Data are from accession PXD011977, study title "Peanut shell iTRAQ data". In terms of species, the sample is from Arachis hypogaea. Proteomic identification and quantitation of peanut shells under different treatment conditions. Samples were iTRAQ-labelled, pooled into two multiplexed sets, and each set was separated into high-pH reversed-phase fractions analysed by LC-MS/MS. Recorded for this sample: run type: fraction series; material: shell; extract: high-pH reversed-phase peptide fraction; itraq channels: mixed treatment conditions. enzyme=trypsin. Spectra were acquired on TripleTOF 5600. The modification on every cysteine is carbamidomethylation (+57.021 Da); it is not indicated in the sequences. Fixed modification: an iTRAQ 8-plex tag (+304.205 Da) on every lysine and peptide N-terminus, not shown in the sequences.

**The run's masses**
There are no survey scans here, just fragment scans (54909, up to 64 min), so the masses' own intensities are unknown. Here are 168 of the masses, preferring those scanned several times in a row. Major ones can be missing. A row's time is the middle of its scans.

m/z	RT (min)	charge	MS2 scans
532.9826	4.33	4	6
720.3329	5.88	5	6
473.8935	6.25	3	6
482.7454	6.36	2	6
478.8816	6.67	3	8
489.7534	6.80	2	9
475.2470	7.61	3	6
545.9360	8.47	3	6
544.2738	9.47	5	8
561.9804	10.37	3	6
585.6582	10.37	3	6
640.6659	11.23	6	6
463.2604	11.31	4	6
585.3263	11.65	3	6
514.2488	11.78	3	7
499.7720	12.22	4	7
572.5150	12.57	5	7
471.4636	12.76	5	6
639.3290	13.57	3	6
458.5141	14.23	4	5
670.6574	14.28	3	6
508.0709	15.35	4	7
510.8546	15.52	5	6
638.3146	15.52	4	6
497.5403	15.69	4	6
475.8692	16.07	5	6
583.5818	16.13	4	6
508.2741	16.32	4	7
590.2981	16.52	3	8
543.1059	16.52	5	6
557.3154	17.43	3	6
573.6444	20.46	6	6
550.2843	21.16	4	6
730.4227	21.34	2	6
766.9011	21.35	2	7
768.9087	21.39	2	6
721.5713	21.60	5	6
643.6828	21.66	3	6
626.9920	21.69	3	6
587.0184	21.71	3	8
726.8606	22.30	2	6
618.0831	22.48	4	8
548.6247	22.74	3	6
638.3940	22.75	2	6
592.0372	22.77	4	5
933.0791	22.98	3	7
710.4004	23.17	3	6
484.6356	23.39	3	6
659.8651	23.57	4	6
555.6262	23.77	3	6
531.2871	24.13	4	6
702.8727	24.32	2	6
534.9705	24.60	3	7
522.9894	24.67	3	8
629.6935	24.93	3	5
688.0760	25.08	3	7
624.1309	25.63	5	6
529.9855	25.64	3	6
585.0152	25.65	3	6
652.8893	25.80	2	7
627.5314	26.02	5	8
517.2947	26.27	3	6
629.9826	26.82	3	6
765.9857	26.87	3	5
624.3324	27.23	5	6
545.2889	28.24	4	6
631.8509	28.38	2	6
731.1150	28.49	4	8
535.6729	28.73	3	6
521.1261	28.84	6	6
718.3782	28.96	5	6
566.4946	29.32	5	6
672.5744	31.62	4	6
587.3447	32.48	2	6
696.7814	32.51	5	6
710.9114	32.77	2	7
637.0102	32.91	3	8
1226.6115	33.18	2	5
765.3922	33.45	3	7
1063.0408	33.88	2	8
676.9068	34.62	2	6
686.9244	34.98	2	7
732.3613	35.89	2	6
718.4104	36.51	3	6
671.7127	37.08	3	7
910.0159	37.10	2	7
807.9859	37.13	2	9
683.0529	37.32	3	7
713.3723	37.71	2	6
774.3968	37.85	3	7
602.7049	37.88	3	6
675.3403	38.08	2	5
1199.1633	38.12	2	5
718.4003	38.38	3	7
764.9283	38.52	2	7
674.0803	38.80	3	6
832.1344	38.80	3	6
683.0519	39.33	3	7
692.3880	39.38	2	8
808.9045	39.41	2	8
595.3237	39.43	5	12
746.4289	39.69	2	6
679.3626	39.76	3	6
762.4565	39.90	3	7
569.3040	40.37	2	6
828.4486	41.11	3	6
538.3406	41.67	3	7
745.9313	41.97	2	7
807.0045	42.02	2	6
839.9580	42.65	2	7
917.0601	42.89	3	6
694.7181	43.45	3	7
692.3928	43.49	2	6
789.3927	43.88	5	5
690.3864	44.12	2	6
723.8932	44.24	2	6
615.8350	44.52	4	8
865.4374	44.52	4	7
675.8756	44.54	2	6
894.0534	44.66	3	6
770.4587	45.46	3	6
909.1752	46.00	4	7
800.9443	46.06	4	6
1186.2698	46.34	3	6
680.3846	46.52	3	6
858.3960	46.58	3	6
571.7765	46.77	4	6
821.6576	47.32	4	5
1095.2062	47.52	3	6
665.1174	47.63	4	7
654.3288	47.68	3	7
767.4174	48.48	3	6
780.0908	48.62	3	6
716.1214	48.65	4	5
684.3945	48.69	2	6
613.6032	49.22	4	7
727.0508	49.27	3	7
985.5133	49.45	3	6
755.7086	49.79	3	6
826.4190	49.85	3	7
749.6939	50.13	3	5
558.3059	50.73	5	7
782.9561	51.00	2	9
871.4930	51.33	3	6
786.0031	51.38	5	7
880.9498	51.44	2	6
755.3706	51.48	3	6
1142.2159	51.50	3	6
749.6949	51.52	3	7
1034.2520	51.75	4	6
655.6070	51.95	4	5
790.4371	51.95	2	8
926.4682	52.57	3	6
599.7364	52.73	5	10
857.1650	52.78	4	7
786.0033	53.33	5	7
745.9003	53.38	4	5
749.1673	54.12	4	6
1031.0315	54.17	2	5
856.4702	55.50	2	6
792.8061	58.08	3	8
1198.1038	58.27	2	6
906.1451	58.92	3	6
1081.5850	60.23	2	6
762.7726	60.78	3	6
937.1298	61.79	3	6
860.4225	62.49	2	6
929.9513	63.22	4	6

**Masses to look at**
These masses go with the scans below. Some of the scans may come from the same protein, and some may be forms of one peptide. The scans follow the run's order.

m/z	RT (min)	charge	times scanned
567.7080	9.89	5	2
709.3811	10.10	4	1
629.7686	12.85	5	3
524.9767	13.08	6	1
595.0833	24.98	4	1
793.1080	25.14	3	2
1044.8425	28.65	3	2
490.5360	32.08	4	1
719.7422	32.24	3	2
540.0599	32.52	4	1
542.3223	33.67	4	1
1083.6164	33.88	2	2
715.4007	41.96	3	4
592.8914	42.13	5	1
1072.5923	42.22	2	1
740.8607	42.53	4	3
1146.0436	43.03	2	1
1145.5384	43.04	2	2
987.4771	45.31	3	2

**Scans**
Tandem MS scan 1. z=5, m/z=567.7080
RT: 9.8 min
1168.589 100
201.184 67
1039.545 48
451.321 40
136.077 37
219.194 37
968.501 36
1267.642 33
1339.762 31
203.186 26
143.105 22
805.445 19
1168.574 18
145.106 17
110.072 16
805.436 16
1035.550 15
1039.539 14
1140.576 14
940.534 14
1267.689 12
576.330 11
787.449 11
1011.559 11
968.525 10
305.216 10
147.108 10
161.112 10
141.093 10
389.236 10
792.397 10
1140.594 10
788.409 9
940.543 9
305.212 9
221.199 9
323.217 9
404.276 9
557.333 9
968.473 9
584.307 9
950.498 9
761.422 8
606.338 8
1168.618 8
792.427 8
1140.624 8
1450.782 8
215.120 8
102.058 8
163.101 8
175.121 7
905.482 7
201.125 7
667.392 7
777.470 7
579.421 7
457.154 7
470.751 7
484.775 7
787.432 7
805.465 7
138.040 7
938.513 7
Best match: RDGATYAEVVEPEDDKK (0.99)
From: Cyanobacterial aminoacyl-tRNA synthetase CAAD domain-containing protein (Ahy_Scaffold1g107513, A0A444WW96)
Interpreted peaks: 136.077 [imm(Y)], 305.212 [cleaved tag], 451.321 [y1], 457.154 [int. PEDD], 557.333 [y4++], 576.330 [b2], 787.432 [b5-H2O], 788.409 [b5-NH3], 792.397 [int. EDDK], 805.445 [b5], 950.498 [b6-H2O], 968.501 [b6], 1039.545 [b7], 1140.594 [a8], 1168.589 [b8], 1267.642 [b9], 1339.762 [y6], 1450.782 [y7-H2O]

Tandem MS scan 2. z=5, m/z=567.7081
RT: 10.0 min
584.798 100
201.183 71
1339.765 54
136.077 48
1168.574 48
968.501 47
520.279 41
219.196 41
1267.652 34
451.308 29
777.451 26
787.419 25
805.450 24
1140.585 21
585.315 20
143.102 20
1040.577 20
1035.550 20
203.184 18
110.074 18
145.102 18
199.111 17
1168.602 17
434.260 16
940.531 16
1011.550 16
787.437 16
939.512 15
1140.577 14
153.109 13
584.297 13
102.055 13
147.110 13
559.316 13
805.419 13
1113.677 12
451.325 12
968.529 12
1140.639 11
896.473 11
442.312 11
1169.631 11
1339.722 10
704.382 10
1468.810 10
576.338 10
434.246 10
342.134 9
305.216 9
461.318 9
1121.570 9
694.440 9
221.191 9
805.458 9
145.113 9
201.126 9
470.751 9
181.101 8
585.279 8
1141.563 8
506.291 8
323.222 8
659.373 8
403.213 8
The same precursor as scan 1 and at about the same time. Shared peaks include scan 1's b2, b5, b6, b8, b9, y1 and y6.
Best match: RDGATYAEVVEPEDDKK (0.99)
From: Cyanobacterial aminoacyl-tRNA synthetase CAAD domain-containing protein (Ahy_Scaffold1g107513, A0A444WW96)
Interpreted peaks: 102.055 [imm(E)], 136.077 [imm(Y)], 442.312 [y2++], 451.325 [y1], 461.318 [b1], 520.279 [b7++], 559.316 [b2-NH3], 576.338 [b2], 584.798 [b8++], 777.451 [a5], 787.437 [b5-H2O], 805.450 [b5], 968.501 [b6], 1113.677 [y4], 1121.570 [y15-NH3++], 1168.602 [b8], 1267.652 [b9], 1339.765 [y6], 1468.810 [y7]

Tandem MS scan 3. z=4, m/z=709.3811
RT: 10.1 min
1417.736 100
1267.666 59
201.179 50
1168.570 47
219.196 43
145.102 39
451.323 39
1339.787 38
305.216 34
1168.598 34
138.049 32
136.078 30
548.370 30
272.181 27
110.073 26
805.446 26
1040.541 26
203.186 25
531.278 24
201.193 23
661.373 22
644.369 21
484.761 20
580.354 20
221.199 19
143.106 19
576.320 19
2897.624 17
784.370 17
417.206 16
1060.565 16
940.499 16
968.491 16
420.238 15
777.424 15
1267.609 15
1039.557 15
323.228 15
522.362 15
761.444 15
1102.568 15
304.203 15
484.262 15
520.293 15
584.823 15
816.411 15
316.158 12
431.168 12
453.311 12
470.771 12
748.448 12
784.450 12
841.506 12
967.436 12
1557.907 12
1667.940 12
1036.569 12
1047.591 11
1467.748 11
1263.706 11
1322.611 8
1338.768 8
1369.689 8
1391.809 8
The same neutral mass as scan 1, at another charge and at about the same time. Recurring here: that scan's b5, b7, b8, b9, y1 and y6.
Best match: RDGATYAEVVEPEDDKK (0.90)
From: Cyanobacterial aminoacyl-tRNA synthetase CAAD domain-containing protein (Ahy_Scaffold1g107513, A0A444WW96)
Interpreted peaks: 136.078 [imm(Y)], 305.216 [cleaved tag], 451.323 [y1], 484.761 [b6++], 784.450 [y8++], 805.446 [b5], 1039.557 [b7], 1168.598 [b8], 1267.666 [b9], 1339.787 [y6]

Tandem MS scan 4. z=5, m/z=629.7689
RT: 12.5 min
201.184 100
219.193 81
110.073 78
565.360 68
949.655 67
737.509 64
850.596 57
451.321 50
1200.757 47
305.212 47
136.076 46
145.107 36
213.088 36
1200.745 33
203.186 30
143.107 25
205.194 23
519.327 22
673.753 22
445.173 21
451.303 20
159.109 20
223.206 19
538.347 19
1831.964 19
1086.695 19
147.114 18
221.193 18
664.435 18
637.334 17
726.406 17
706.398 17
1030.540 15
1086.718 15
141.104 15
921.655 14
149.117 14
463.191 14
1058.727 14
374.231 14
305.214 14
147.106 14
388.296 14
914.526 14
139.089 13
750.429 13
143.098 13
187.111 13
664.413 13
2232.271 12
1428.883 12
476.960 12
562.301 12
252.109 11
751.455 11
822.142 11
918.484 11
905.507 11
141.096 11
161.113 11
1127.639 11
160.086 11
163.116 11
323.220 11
Best match: KLVHNIDASKPDYSVNK (0.99)
From: Cupin type-1 domain-containing protein (Ahy_A03g010686, A0A445DN63)
Interpreted peaks: 110.073 [imm(H)], 136.076 [imm(Y)], 305.212 [cleaved tag], 451.321 [y1], 476.960 [b7+++], 565.360 [y2], 664.435 [y3], 673.753 [b10+++], 706.398 [int. DASK], 737.509 [b1], 751.455 [y4], 850.596 [b2], 914.526 [y5], 921.655 [a3], 949.655 [b3], 1058.727 [a4], 1086.718 [b4], 1200.757 [b5], 1428.883 [b7]

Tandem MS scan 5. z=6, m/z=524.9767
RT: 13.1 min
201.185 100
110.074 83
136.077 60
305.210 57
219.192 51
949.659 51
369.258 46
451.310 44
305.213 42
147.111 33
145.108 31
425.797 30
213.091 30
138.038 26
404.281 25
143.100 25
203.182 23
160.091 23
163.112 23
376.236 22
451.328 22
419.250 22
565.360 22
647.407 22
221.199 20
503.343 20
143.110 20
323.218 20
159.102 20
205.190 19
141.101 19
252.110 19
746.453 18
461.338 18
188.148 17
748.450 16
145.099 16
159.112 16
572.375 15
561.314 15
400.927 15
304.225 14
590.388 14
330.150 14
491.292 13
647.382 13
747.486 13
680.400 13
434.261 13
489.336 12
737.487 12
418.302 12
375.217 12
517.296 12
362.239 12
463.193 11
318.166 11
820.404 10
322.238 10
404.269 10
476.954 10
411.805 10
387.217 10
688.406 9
Same neutral mass as scan 4, at another charge. Recurring here: scan 4's b3, b7+++, y1 and y2.
Best match: KLVHNIDASKPDYSVNK (0.90)
From: Cupin type-1 domain-containing protein (Ahy_A03g010686, A0A445DN63)
Interpreted peaks: 110.074 [imm(H)], 136.077 [imm(Y)], 305.210 [cleaved tag], 369.258 [b1++], 376.236 [y4++], 400.927 [b5+++], 425.797 [b2++], 451.310 [y1], 476.954 [b7+++], 565.360 [y2], 647.407 [y3-NH3], 949.659 [b3]

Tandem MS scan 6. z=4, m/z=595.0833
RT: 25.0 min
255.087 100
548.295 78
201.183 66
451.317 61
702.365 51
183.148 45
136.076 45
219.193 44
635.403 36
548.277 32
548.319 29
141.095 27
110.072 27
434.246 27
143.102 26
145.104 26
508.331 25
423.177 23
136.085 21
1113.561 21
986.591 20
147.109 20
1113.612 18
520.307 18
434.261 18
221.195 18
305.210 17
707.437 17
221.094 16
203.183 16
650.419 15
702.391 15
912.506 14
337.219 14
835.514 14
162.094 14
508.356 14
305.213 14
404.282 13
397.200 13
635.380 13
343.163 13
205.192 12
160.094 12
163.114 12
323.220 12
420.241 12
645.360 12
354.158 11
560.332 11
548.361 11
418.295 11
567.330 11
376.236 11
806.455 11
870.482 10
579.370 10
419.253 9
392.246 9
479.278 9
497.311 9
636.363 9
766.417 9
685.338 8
Best match: ENPGPISGGLAPIYGAAGK (0.99)
From: Sphingosine-1-phosphate lyase (Ahy_A04g017242, A0A445DAH1)
Interpreted peaks: 136.076 [imm(Y)], 305.213 [cleaved tag], 434.261 [b1], 451.317 [y1], 508.331 [y2], 520.307 [a2], 548.295 [b2], 579.370 [y3], 645.360 [b3], 650.419 [y4], 685.338 [b4-NH3], 702.365 [b4], 707.437 [y5], 870.482 [y6], 912.506 [b6]

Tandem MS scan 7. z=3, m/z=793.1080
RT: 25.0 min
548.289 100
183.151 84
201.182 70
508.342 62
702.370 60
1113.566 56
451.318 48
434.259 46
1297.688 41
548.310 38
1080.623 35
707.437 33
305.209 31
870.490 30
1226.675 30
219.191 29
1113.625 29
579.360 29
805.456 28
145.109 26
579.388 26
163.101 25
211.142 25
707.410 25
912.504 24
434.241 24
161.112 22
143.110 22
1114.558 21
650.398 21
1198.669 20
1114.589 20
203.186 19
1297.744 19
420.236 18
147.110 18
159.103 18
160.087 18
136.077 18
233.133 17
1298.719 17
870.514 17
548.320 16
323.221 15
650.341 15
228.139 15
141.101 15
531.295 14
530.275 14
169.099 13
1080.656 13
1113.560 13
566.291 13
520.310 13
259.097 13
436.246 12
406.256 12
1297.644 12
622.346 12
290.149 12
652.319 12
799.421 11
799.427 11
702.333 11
The same neutral mass as scan 6, at another charge and at about the same time. The peaks in common include that scan's b1, b2, b4, b6, y1, y2, y5 and y6.
Best match: ENPGPISGGLAPIYGAAGK (0.99)
From: Sphingosine-1-phosphate lyase (Ahy_A04g017242, A0A445DAH1)
Interpreted peaks: 136.077 [imm(Y)], 305.209 [cleaved tag], 406.256 [a1], 434.259 [b1], 451.318 [y1], 508.342 [y2], 520.310 [a2], 548.289 [b2], 702.370 [b4], 707.437 [y5], 799.427 [b5], 870.490 [y6], 912.504 [b6], 1080.623 [y8], 1113.566 [b9], 1198.669 [a10], 1226.675 [b10], 1297.688 [b11]

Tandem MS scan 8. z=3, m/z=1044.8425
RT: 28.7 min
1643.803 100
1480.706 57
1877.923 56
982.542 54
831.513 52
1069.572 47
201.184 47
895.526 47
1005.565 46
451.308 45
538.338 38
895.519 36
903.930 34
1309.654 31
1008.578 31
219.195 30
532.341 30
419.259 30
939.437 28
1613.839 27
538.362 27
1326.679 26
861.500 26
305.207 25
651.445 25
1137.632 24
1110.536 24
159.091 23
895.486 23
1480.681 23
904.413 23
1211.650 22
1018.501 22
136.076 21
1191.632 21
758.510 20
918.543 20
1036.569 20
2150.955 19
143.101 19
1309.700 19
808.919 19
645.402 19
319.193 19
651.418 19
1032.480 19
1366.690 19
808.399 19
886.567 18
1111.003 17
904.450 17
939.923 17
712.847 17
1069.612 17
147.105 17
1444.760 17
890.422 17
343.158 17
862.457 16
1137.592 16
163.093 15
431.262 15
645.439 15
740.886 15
Best match: RAETVFEGDGGGYYAWSSPM(+15.99)LSK (0.99)
From: Cupin type-1 domain-containing protein (Ahy_A03g010686, A0A445DN63)
Interpreted peaks: 136.076 [imm(Y)], 159.091 [imm(W)], 431.262 [b5++], 451.308 [y1], 532.341 [b2], 538.338 [y2], 651.445 [y3], 831.513 [y5-CH4SO], 861.500 [b5], 895.526 [y5], 903.930 [b14++], 918.543 [y6-CH4SO], 939.437 [b15++], 982.542 [y6], 1008.578 [b6], 1032.480 [b16++], 1069.572 [y7], 1110.536 [b18-H2O++], 1111.003 [b18-NH3++], 1137.632 [b7], 1309.654 [b9], 1326.679 [y9], 1366.690 [b10], 1480.706 [b12], 1643.803 [b13], 1877.923 [b15], 2150.955 [b17]

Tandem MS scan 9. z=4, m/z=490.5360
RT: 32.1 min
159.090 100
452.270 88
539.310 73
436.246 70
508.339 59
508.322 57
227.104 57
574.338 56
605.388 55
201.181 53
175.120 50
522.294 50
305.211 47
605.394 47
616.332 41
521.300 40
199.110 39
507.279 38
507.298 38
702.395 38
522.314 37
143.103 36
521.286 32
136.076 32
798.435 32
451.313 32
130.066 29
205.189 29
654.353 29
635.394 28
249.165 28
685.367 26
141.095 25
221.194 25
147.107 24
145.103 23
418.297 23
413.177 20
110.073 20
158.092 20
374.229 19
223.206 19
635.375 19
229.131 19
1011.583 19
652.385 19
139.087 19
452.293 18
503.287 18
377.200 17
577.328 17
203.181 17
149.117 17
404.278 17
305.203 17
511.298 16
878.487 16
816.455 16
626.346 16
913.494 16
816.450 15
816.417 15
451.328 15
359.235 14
Best match: SHSISPVAQLIYIAR (0.99)
From: Cupin type-1 domain-containing protein (Ahy_A03g010686, A0A445DN63)
Interpreted peaks: 110.073 [imm(H)], 136.076 [imm(Y)], 158.092 [y1-NH3], 175.120 [y1], 229.131 [y2-NH3], 305.211 [cleaved tag], 359.235 [y3], 511.298 [b2-H2O], 522.294 [y4], 616.332 [b3], 635.394 [y5], 654.353 [b10-NH3++], 798.435 [b5-H2O], 816.450 [b5], 913.494 [b6]

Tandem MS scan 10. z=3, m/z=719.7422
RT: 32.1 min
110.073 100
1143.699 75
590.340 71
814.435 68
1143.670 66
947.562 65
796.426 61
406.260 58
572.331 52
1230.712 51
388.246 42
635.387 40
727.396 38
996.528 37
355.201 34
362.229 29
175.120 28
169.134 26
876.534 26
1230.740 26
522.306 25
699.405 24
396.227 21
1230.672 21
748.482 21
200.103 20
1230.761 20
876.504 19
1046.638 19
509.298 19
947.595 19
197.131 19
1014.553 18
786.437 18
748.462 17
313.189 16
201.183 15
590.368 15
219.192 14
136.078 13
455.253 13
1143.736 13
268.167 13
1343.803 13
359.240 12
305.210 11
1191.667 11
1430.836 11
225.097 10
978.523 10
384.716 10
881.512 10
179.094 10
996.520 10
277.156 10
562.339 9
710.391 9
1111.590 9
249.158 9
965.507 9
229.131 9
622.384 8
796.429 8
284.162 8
Against scan 9, this peptide measures about 198.09 Da heavier. Shared peaks include that scan's y1, y3, y4 and y5. Moved by the same mass: scan 9's b3 to 814.435 (b5 here), b5 to 1014.553 (b7 here), b6 to 1111.590 (b8 here).
Best match: TPSHSISPVAQLIYIAR (0.99)
From: Cupin type-1 domain-containing protein (Ahy_A03g010686, A0A445DN63)
Interpreted peaks: 110.073 [imm(H)], 136.078 [imm(Y)], 175.120 [y1], 200.103 [int. AQ], 225.097 [int. SH], 229.131 [y2-NH3], 249.158 [int. IY-CO], 268.167 [int. PVA], 277.156 [int. IY], 284.162 [int. SPV], 305.210 [cleaved tag], 313.189 [int. AQL], 355.201 [b4-H2O++], 359.240 [y3], 406.260 [b1], 455.253 [b6-H2O++], 522.306 [y4], 572.331 [b3-H2O], 590.340 [b3], 635.387 [y5], 699.405 [a4], 727.396 [b4], 748.462 [y6], 786.437 [a5], 796.426 [b5-H2O], 814.435 [b5], 876.504 [y16++], 876.534 [y7], 947.562 [y8], 996.528 [b7-H2O], 1014.553 [b7], 1046.638 [y9], 1111.590 [b8], 1143.699 [y10], 1230.712 [y11], 1343.803 [y12], 1430.836 [y13]

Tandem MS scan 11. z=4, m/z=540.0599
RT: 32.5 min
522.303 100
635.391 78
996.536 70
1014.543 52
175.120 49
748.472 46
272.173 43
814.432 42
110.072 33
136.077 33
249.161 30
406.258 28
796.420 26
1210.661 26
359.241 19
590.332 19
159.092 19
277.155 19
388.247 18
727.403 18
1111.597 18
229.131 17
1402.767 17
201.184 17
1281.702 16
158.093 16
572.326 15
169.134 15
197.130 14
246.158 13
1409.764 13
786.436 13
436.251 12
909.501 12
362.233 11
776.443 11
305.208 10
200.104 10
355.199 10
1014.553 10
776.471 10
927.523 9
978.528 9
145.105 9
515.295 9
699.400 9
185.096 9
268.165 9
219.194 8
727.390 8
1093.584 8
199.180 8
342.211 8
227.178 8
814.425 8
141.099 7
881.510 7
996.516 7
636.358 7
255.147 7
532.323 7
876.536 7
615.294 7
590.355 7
The same neutral mass as scan 10, in a different charge state and at about the same time. Shared peaks include that scan's b7, b8, y1, y3, y4, y5, y6 and y7.
Best match: TPSHSISPVAQLIYIAR (0.99)
From: Cupin type-1 domain-containing protein (Ahy_A03g010686, A0A445DN63)
Interpreted peaks: 110.072 [imm(H)], 136.077 [imm(Y)], 158.093 [y1-NH3], 169.134 [int. PV-CO], 175.120 [y1], 197.130 [int. PV], 199.180 [int. LI-CO], 200.104 [int. AQ], 227.178 [int. LI], 229.131 [y2-NH3], 246.158 [y2], 249.161 [int. IY-CO], 268.165 [int. PVA], 277.155 [int. IY], 342.211 [y3-NH3], 355.199 [b4-H2O++], 359.241 [y3], 406.258 [b1], 522.303 [y4], 572.326 [b3-H2O], 590.355 [b3], 635.391 [y5], 727.403 [b4], 748.472 [y6], 786.436 [a5], 796.420 [b5-H2O], 814.432 [b5], 876.536 [y7], 909.501 [b6-H2O], 927.523 [b6], 996.536 [b7-H2O], 1014.553 [b7], 1093.584 [b8-H2O], 1111.597 [b8], 1210.661 [b9], 1281.702 [b10], 1409.764 [b11]

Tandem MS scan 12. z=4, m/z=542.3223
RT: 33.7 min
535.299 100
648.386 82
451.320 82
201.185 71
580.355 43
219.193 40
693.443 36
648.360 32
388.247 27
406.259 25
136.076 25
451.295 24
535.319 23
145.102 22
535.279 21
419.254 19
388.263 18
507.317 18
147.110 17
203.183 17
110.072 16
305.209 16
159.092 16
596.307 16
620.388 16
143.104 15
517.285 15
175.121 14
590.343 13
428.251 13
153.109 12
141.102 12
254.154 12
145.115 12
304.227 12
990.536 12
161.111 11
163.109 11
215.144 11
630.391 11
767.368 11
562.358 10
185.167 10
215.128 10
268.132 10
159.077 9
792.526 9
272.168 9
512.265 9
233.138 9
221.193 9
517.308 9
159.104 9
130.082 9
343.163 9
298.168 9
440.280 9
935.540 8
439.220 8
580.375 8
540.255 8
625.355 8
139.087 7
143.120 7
Best match: TELPSTGLGTLVLEK (0.99)
From: Sphingosine-1-phosphate lyase (Ahy_A04g017242, A0A445DAH1)
Interpreted peaks: 305.209 [cleaved tag], 343.163 [int. PSTG], 388.247 [y4-NH3++], 406.259 [b1], 451.320 [y1], 507.317 [a2], 517.285 [b2-H2O], 535.299 [b2], 562.358 [y2-H2O], 580.355 [y2], 580.375 [y8-NH3++], 620.388 [a3], 648.386 [b3], 693.443 [y3], 792.526 [y4], 990.536 [b7]

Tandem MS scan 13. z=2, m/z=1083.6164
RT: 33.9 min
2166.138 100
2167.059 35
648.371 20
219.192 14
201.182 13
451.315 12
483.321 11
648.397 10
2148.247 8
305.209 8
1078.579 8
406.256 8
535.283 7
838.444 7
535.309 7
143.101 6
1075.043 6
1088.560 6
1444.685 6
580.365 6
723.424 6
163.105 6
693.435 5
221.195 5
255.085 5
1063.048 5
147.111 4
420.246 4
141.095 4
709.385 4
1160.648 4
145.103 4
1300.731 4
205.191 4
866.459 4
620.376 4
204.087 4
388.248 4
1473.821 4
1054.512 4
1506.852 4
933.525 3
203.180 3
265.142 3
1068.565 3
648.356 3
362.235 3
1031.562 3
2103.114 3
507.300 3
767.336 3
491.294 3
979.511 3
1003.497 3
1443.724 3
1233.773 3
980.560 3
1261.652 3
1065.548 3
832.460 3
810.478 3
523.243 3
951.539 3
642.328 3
Same neutral mass as scan 12, in a different charge state and at about the same time. Shared peaks include that scan's b1, b2, b3, y1, y2 and y3.
Best match: TELPSTGLGTLVLEK (0.90)
From: Sphingosine-1-phosphate lyase (Ahy_A04g017242, A0A445DAH1)
Interpreted peaks: 406.256 [b1], 451.315 [y1], 507.300 [a2], 535.309 [b2], 580.365 [y2], 648.397 [b3], 693.435 [y3], 832.460 [b5], 933.525 [b6], 1160.648 [b9], 1233.773 [y9], 1473.821 [b12]

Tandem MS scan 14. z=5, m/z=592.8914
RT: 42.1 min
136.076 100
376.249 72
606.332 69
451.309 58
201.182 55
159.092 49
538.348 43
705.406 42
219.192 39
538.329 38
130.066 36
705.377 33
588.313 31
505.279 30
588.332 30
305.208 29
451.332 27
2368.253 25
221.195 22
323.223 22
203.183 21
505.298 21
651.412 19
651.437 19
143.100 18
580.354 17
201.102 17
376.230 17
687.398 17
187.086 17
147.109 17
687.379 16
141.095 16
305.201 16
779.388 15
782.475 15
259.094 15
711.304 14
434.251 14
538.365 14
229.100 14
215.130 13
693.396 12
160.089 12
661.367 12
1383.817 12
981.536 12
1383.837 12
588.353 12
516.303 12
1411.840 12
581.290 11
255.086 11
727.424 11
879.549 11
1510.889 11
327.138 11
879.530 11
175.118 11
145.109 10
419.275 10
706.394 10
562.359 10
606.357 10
Compared with scan 8, this peptide measures about 172.09 Da lighter. The peaks in common include scan 8's y1, y2 and y3.
Best match: AETVFEGDGGGYYAWSSPMLSK (0.90)
From: Cupin type-1 domain-containing protein (Ahy_A03g010686, A0A445DN63)
Interpreted peaks: 136.076 [imm(Y)], 159.092 [imm(W)], 376.249 [b1], 451.309 [y1], 505.298 [b2], 538.348 [y2], 588.332 [b3-H2O], 606.332 [b3], 651.437 [y3], 687.398 [b4-H2O], 705.406 [b4], 782.475 [y4], 879.530 [y5], 981.536 [b6]

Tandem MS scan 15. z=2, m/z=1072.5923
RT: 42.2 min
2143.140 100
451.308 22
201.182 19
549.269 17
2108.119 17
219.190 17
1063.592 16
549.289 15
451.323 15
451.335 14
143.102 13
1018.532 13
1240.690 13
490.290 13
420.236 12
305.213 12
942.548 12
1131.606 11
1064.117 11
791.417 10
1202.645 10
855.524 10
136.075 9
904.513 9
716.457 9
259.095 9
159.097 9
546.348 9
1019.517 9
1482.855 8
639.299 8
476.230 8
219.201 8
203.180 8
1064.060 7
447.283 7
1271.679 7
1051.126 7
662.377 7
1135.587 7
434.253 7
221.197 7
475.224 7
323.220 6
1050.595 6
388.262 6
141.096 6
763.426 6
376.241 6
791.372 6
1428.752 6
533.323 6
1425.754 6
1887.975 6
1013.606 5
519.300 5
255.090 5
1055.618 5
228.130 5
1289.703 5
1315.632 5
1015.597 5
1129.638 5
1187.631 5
Best match: EDIELNLASYLQK (0.99)
From: Chalcone isomerase domain-containing protein (Ahy_B06g079980, A0A444YGX3)
Interpreted peaks: 136.075 [imm(Y)], 305.213 [cleaved tag], 434.253 [b1], 451.323 [y1], 549.289 [b2], 662.377 [b3], 791.417 [b4], 855.524 [y4], 904.513 [b5], 942.548 [y5], 1013.606 [y6], 1018.532 [b6], 1063.592 [precursor-H2O++], 1064.117 [precursor-NH3++], 1131.606 [b7], 1202.645 [b8], 1271.679 [b9-H2O], 1289.703 [b9], 1482.855 [y10]

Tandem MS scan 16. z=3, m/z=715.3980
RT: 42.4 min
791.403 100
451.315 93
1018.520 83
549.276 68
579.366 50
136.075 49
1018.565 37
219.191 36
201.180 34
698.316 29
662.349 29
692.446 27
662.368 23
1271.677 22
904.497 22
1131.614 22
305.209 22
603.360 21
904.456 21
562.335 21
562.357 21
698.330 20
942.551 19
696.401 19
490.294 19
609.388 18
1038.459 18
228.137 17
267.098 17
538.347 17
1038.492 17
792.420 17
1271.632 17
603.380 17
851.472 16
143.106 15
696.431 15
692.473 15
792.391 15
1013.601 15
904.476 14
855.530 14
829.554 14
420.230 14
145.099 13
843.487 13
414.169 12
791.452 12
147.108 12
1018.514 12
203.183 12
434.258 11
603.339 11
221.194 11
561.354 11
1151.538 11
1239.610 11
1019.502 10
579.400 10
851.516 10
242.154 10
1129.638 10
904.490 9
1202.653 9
Same neutral mass as scan 15, at another charge and at about the same time. Recurring here: scan 15's b4, b6, b7, b8, y1, y4, y5 and y6.
Best match: EDIELNLASYLQK (0.99)
From: Chalcone isomerase domain-containing protein (Ahy_B06g079980, A0A444YGX3)
Interpreted peaks: 136.075 [imm(Y)], 305.209 [cleaved tag], 434.258 [b1], 451.315 [y1], 549.276 [b2], 562.357 [y2-NH3], 579.366 [y2], 662.368 [b3], 692.473 [y3], 791.403 [b4], 855.530 [y4], 904.490 [b5], 942.551 [y5], 1013.601 [y6], 1018.520 [b6], 1131.614 [b7], 1202.653 [b8], 1271.677 [b9-H2O]

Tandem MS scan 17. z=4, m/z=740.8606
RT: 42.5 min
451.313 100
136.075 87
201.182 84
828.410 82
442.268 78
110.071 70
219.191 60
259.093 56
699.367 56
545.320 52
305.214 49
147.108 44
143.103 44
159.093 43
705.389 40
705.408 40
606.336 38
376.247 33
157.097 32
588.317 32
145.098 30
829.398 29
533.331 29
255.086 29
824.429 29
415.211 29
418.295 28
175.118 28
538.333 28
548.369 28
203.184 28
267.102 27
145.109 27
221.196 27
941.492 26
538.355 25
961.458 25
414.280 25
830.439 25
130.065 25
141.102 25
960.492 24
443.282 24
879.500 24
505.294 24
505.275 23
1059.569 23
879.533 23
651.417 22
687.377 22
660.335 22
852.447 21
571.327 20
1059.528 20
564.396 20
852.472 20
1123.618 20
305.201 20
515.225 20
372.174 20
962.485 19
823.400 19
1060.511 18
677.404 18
Same neutral mass as scan 14, in a different charge state and at about the same time. The peaks in common include scan 14's b1, b2, b3, b4, y1, y2 and y5.
Best match: AETVFEGDGGGYYAWSSPMLSK (0.90)
From: Cupin type-1 domain-containing protein (Ahy_A03g010686, A0A445DN63)
Interpreted peaks: 136.075 [imm(Y)], 159.093 [imm(W)], 305.214 [cleaved tag], 376.247 [b1], 451.313 [y1], 505.294 [b2], 538.355 [y2], 606.336 [b3], 705.408 [b4], 852.472 [b5], 879.533 [y5]
Likely also present: HQEELVTSPSLEEIVHYDLWAR/4 at m/z 739.63, with 175.118 [y1], 545.320 [y4], 699.367 [b3], 828.410 [b4], 941.492 [b5], 1059.528 [y8]

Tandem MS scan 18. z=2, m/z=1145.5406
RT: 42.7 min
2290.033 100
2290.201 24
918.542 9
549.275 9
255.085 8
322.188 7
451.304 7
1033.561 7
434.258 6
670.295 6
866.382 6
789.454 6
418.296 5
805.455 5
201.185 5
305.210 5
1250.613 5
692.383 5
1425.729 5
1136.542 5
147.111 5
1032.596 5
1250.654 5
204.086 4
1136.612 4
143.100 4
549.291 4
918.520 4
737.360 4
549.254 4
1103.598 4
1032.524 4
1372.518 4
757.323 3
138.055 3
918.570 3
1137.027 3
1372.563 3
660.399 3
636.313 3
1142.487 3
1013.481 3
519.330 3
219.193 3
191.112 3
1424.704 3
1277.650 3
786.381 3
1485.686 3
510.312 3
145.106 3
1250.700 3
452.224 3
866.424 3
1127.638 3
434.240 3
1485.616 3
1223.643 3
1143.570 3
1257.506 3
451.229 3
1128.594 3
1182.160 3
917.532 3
Best match: EDSTEFEDDIIIQEFR (0.99)
From: GrpE protein homolog (Ahy_B06g083845, A0A444YQR0)
Interpreted peaks: 305.210 [cleaved tag], 322.188 [y2], 434.258 [b1], 451.229 [y3], 549.275 [b2], 636.313 [b3], 692.383 [y5], 737.360 [b4], 805.455 [y6], 918.542 [y7], 1013.481 [b6], 1033.561 [y8], 1136.542 [precursor-H2O++], 1137.027 [precursor-NH3++], 1277.650 [y10], 1372.563 [b9], 1424.704 [y11]

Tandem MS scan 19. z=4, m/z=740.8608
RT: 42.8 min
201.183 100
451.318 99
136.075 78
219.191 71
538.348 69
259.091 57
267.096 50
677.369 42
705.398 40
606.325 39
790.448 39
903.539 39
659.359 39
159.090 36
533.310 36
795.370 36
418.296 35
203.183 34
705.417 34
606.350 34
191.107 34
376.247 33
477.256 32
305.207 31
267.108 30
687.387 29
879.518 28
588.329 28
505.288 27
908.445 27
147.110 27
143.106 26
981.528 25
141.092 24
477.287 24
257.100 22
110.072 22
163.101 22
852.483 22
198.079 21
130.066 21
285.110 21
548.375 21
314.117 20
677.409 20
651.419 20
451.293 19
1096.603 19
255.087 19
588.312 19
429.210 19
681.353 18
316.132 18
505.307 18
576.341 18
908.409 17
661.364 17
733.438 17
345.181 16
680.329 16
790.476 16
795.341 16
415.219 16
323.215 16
Same precursor as scan 17 and at about the same time. The peaks in common include scan 17's b1, b2, b3, b4, b5, y1, y2 and y5.
Best match: AETVFEGDGGGYYAWSSPMLSK (0.90)
From: Cupin type-1 domain-containing protein (Ahy_A03g010686, A0A445DN63)
Interpreted peaks: 136.075 [imm(Y)], 159.090 [imm(W)], 316.132 [int. SPM], 376.247 [b1], 451.318 [y1], 505.288 [b2], 538.348 [y2], 588.329 [b3-H2O], 606.350 [b3], 677.409 [a4], 687.387 [b4-H2O], 705.417 [b4], 852.483 [b5], 879.518 [y5], 981.528 [b6]

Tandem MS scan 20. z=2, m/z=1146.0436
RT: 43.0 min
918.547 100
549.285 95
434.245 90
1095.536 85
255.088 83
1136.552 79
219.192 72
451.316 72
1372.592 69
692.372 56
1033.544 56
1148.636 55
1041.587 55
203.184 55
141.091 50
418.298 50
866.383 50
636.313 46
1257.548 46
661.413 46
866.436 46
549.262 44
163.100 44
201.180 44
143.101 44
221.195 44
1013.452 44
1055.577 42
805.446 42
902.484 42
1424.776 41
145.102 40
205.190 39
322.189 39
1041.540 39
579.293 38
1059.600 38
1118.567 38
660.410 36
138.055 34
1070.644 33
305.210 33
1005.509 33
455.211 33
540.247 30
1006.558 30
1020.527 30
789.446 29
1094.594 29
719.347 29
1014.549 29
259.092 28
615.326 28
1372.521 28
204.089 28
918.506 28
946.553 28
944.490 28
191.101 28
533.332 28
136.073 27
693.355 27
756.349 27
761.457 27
Best match: EDSTEFEDDIIIQEFR selected as M+1 (0.99)
From: GrpE protein homolog (Ahy_B06g083845, A0A444YQR0)
Interpreted peaks: 322.189 [y2], 549.285 [b2], 579.293 [y4], 636.313 [b3], 692.372 [y5], 719.347 [b4-H2O], 805.446 [y6], 918.547 [y7], 1136.552 [precursor-H2O++], 1257.548 [b8], 1372.592 [b9]

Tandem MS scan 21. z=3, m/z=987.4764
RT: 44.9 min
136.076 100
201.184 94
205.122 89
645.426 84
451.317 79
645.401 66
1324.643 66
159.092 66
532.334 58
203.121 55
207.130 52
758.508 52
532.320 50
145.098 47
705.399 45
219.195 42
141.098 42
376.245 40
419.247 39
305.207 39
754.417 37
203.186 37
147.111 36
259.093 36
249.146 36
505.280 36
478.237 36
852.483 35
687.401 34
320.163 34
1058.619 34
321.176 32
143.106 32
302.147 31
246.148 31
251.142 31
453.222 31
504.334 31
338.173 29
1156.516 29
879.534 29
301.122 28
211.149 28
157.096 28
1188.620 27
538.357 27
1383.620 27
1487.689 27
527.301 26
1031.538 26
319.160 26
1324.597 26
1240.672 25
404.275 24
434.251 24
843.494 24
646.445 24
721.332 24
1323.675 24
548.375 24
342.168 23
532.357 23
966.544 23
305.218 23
Same neutral mass as scan 17, at another charge, but 2 min later. Shared peaks include that scan's b1, b4, b5, y1, y2 and y5.
Best match: AETVFEGDGGGYYAWSSPMLSK (0.90)
From: Cupin type-1 domain-containing protein (Ahy_A03g010686, A0A445DN63)
Interpreted peaks: 136.076 [imm(Y)], 159.092 [imm(W)], 376.245 [b1], 451.317 [y1], 527.301 [y7++], 538.357 [y2], 687.401 [b4-H2O], 705.399 [b4], 852.483 [b5], 879.534 [y5], 966.544 [y6], 1324.643 [b11], 1487.689 [b12]

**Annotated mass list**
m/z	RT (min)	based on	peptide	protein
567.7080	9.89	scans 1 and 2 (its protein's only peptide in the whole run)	RDGATYAEVVEPEDDKK	Cyanobacterial aminoacyl-tRNA synthetase CAAD domain-containing protein (A0A444WW96) (rests on one peptide)
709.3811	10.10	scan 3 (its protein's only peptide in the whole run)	RDGATYAEVVEPEDDKK	Cyanobacterial aminoacyl-tRNA synthetase CAAD domain-containing protein (A0A444WW96) (rests on one peptide)
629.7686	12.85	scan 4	KLVHNIDASKPDYSVNK	Cupin type-1 domain-containing protein (A0A445DN63)
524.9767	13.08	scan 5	KLVHNIDASKPDYSVNK	Cupin type-1 domain-containing protein (A0A445DN63)
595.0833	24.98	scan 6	ENPGPISGGLAPIYGAAGK	Sphingosine-1-phosphate lyase (A0A445DAH1)
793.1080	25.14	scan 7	ENPGPISGGLAPIYGAAGK	Sphingosine-1-phosphate lyase (A0A445DAH1)
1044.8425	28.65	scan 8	RAETVFEGDGGGYYAWSSPM(+15.99)LSK	Cupin type-1 domain-containing protein (A0A445DN63)
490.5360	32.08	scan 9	SHSISPVAQLIYIAR	Cupin type-1 domain-containing protein (A0A445DN63)
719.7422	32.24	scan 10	TPSHSISPVAQLIYIAR	Cupin type-1 domain-containing protein (A0A445DN63)
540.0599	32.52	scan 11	TPSHSISPVAQLIYIAR	Cupin type-1 domain-containing protein (A0A445DN63)
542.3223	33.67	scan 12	TELPSTGLGTLVLEK	Sphingosine-1-phosphate lyase (A0A445DAH1)
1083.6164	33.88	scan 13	TELPSTGLGTLVLEK	Sphingosine-1-phosphate lyase (A0A445DAH1)
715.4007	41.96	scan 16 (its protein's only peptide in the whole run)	EDIELNLASYLQK	Chalcone isomerase domain-containing protein (A0A444YGX3) (rests on one peptide)
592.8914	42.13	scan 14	AETVFEGDGGGYYAWSSPMLSK	Cupin type-1 domain-containing protein (A0A445DN63)
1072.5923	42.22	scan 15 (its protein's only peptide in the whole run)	EDIELNLASYLQK	Chalcone isomerase domain-containing protein (A0A444YGX3) (rests on one peptide)
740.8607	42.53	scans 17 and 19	AETVFEGDGGGYYAWSSPMLSK	Cupin type-1 domain-containing protein (A0A445DN63)
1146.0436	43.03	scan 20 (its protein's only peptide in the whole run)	EDSTEFEDDIIIQEFR selected as M+1	GrpE protein homolog (A0A444YQR0) (rests on one peptide)
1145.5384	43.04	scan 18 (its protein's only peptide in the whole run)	EDSTEFEDDIIIQEFR	GrpE protein homolog (A0A444YQR0) (rests on one peptide)
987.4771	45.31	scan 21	AETVFEGDGGGYYAWSSPMLSK	Cupin type-1 domain-containing protein (A0A445DN63)

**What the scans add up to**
- Scans 4, 5, 8, 9, 10, 11, 14, 17, 19 and 21: 5 peptides of Cupin type-1 domain-containing protein (Ahy_A03g010686, A0A445DN63). These scans cover residues 68-90, 247-263 and 297-313 of its 416 residues.
- Scans 6, 7, 12 and 13: 2 peptides of Sphingosine-1-phosphate lyase (Ahy_A04g017242, A0A445DAH1). These scans cover residues 105-119 and 545-563 of its 582 residues.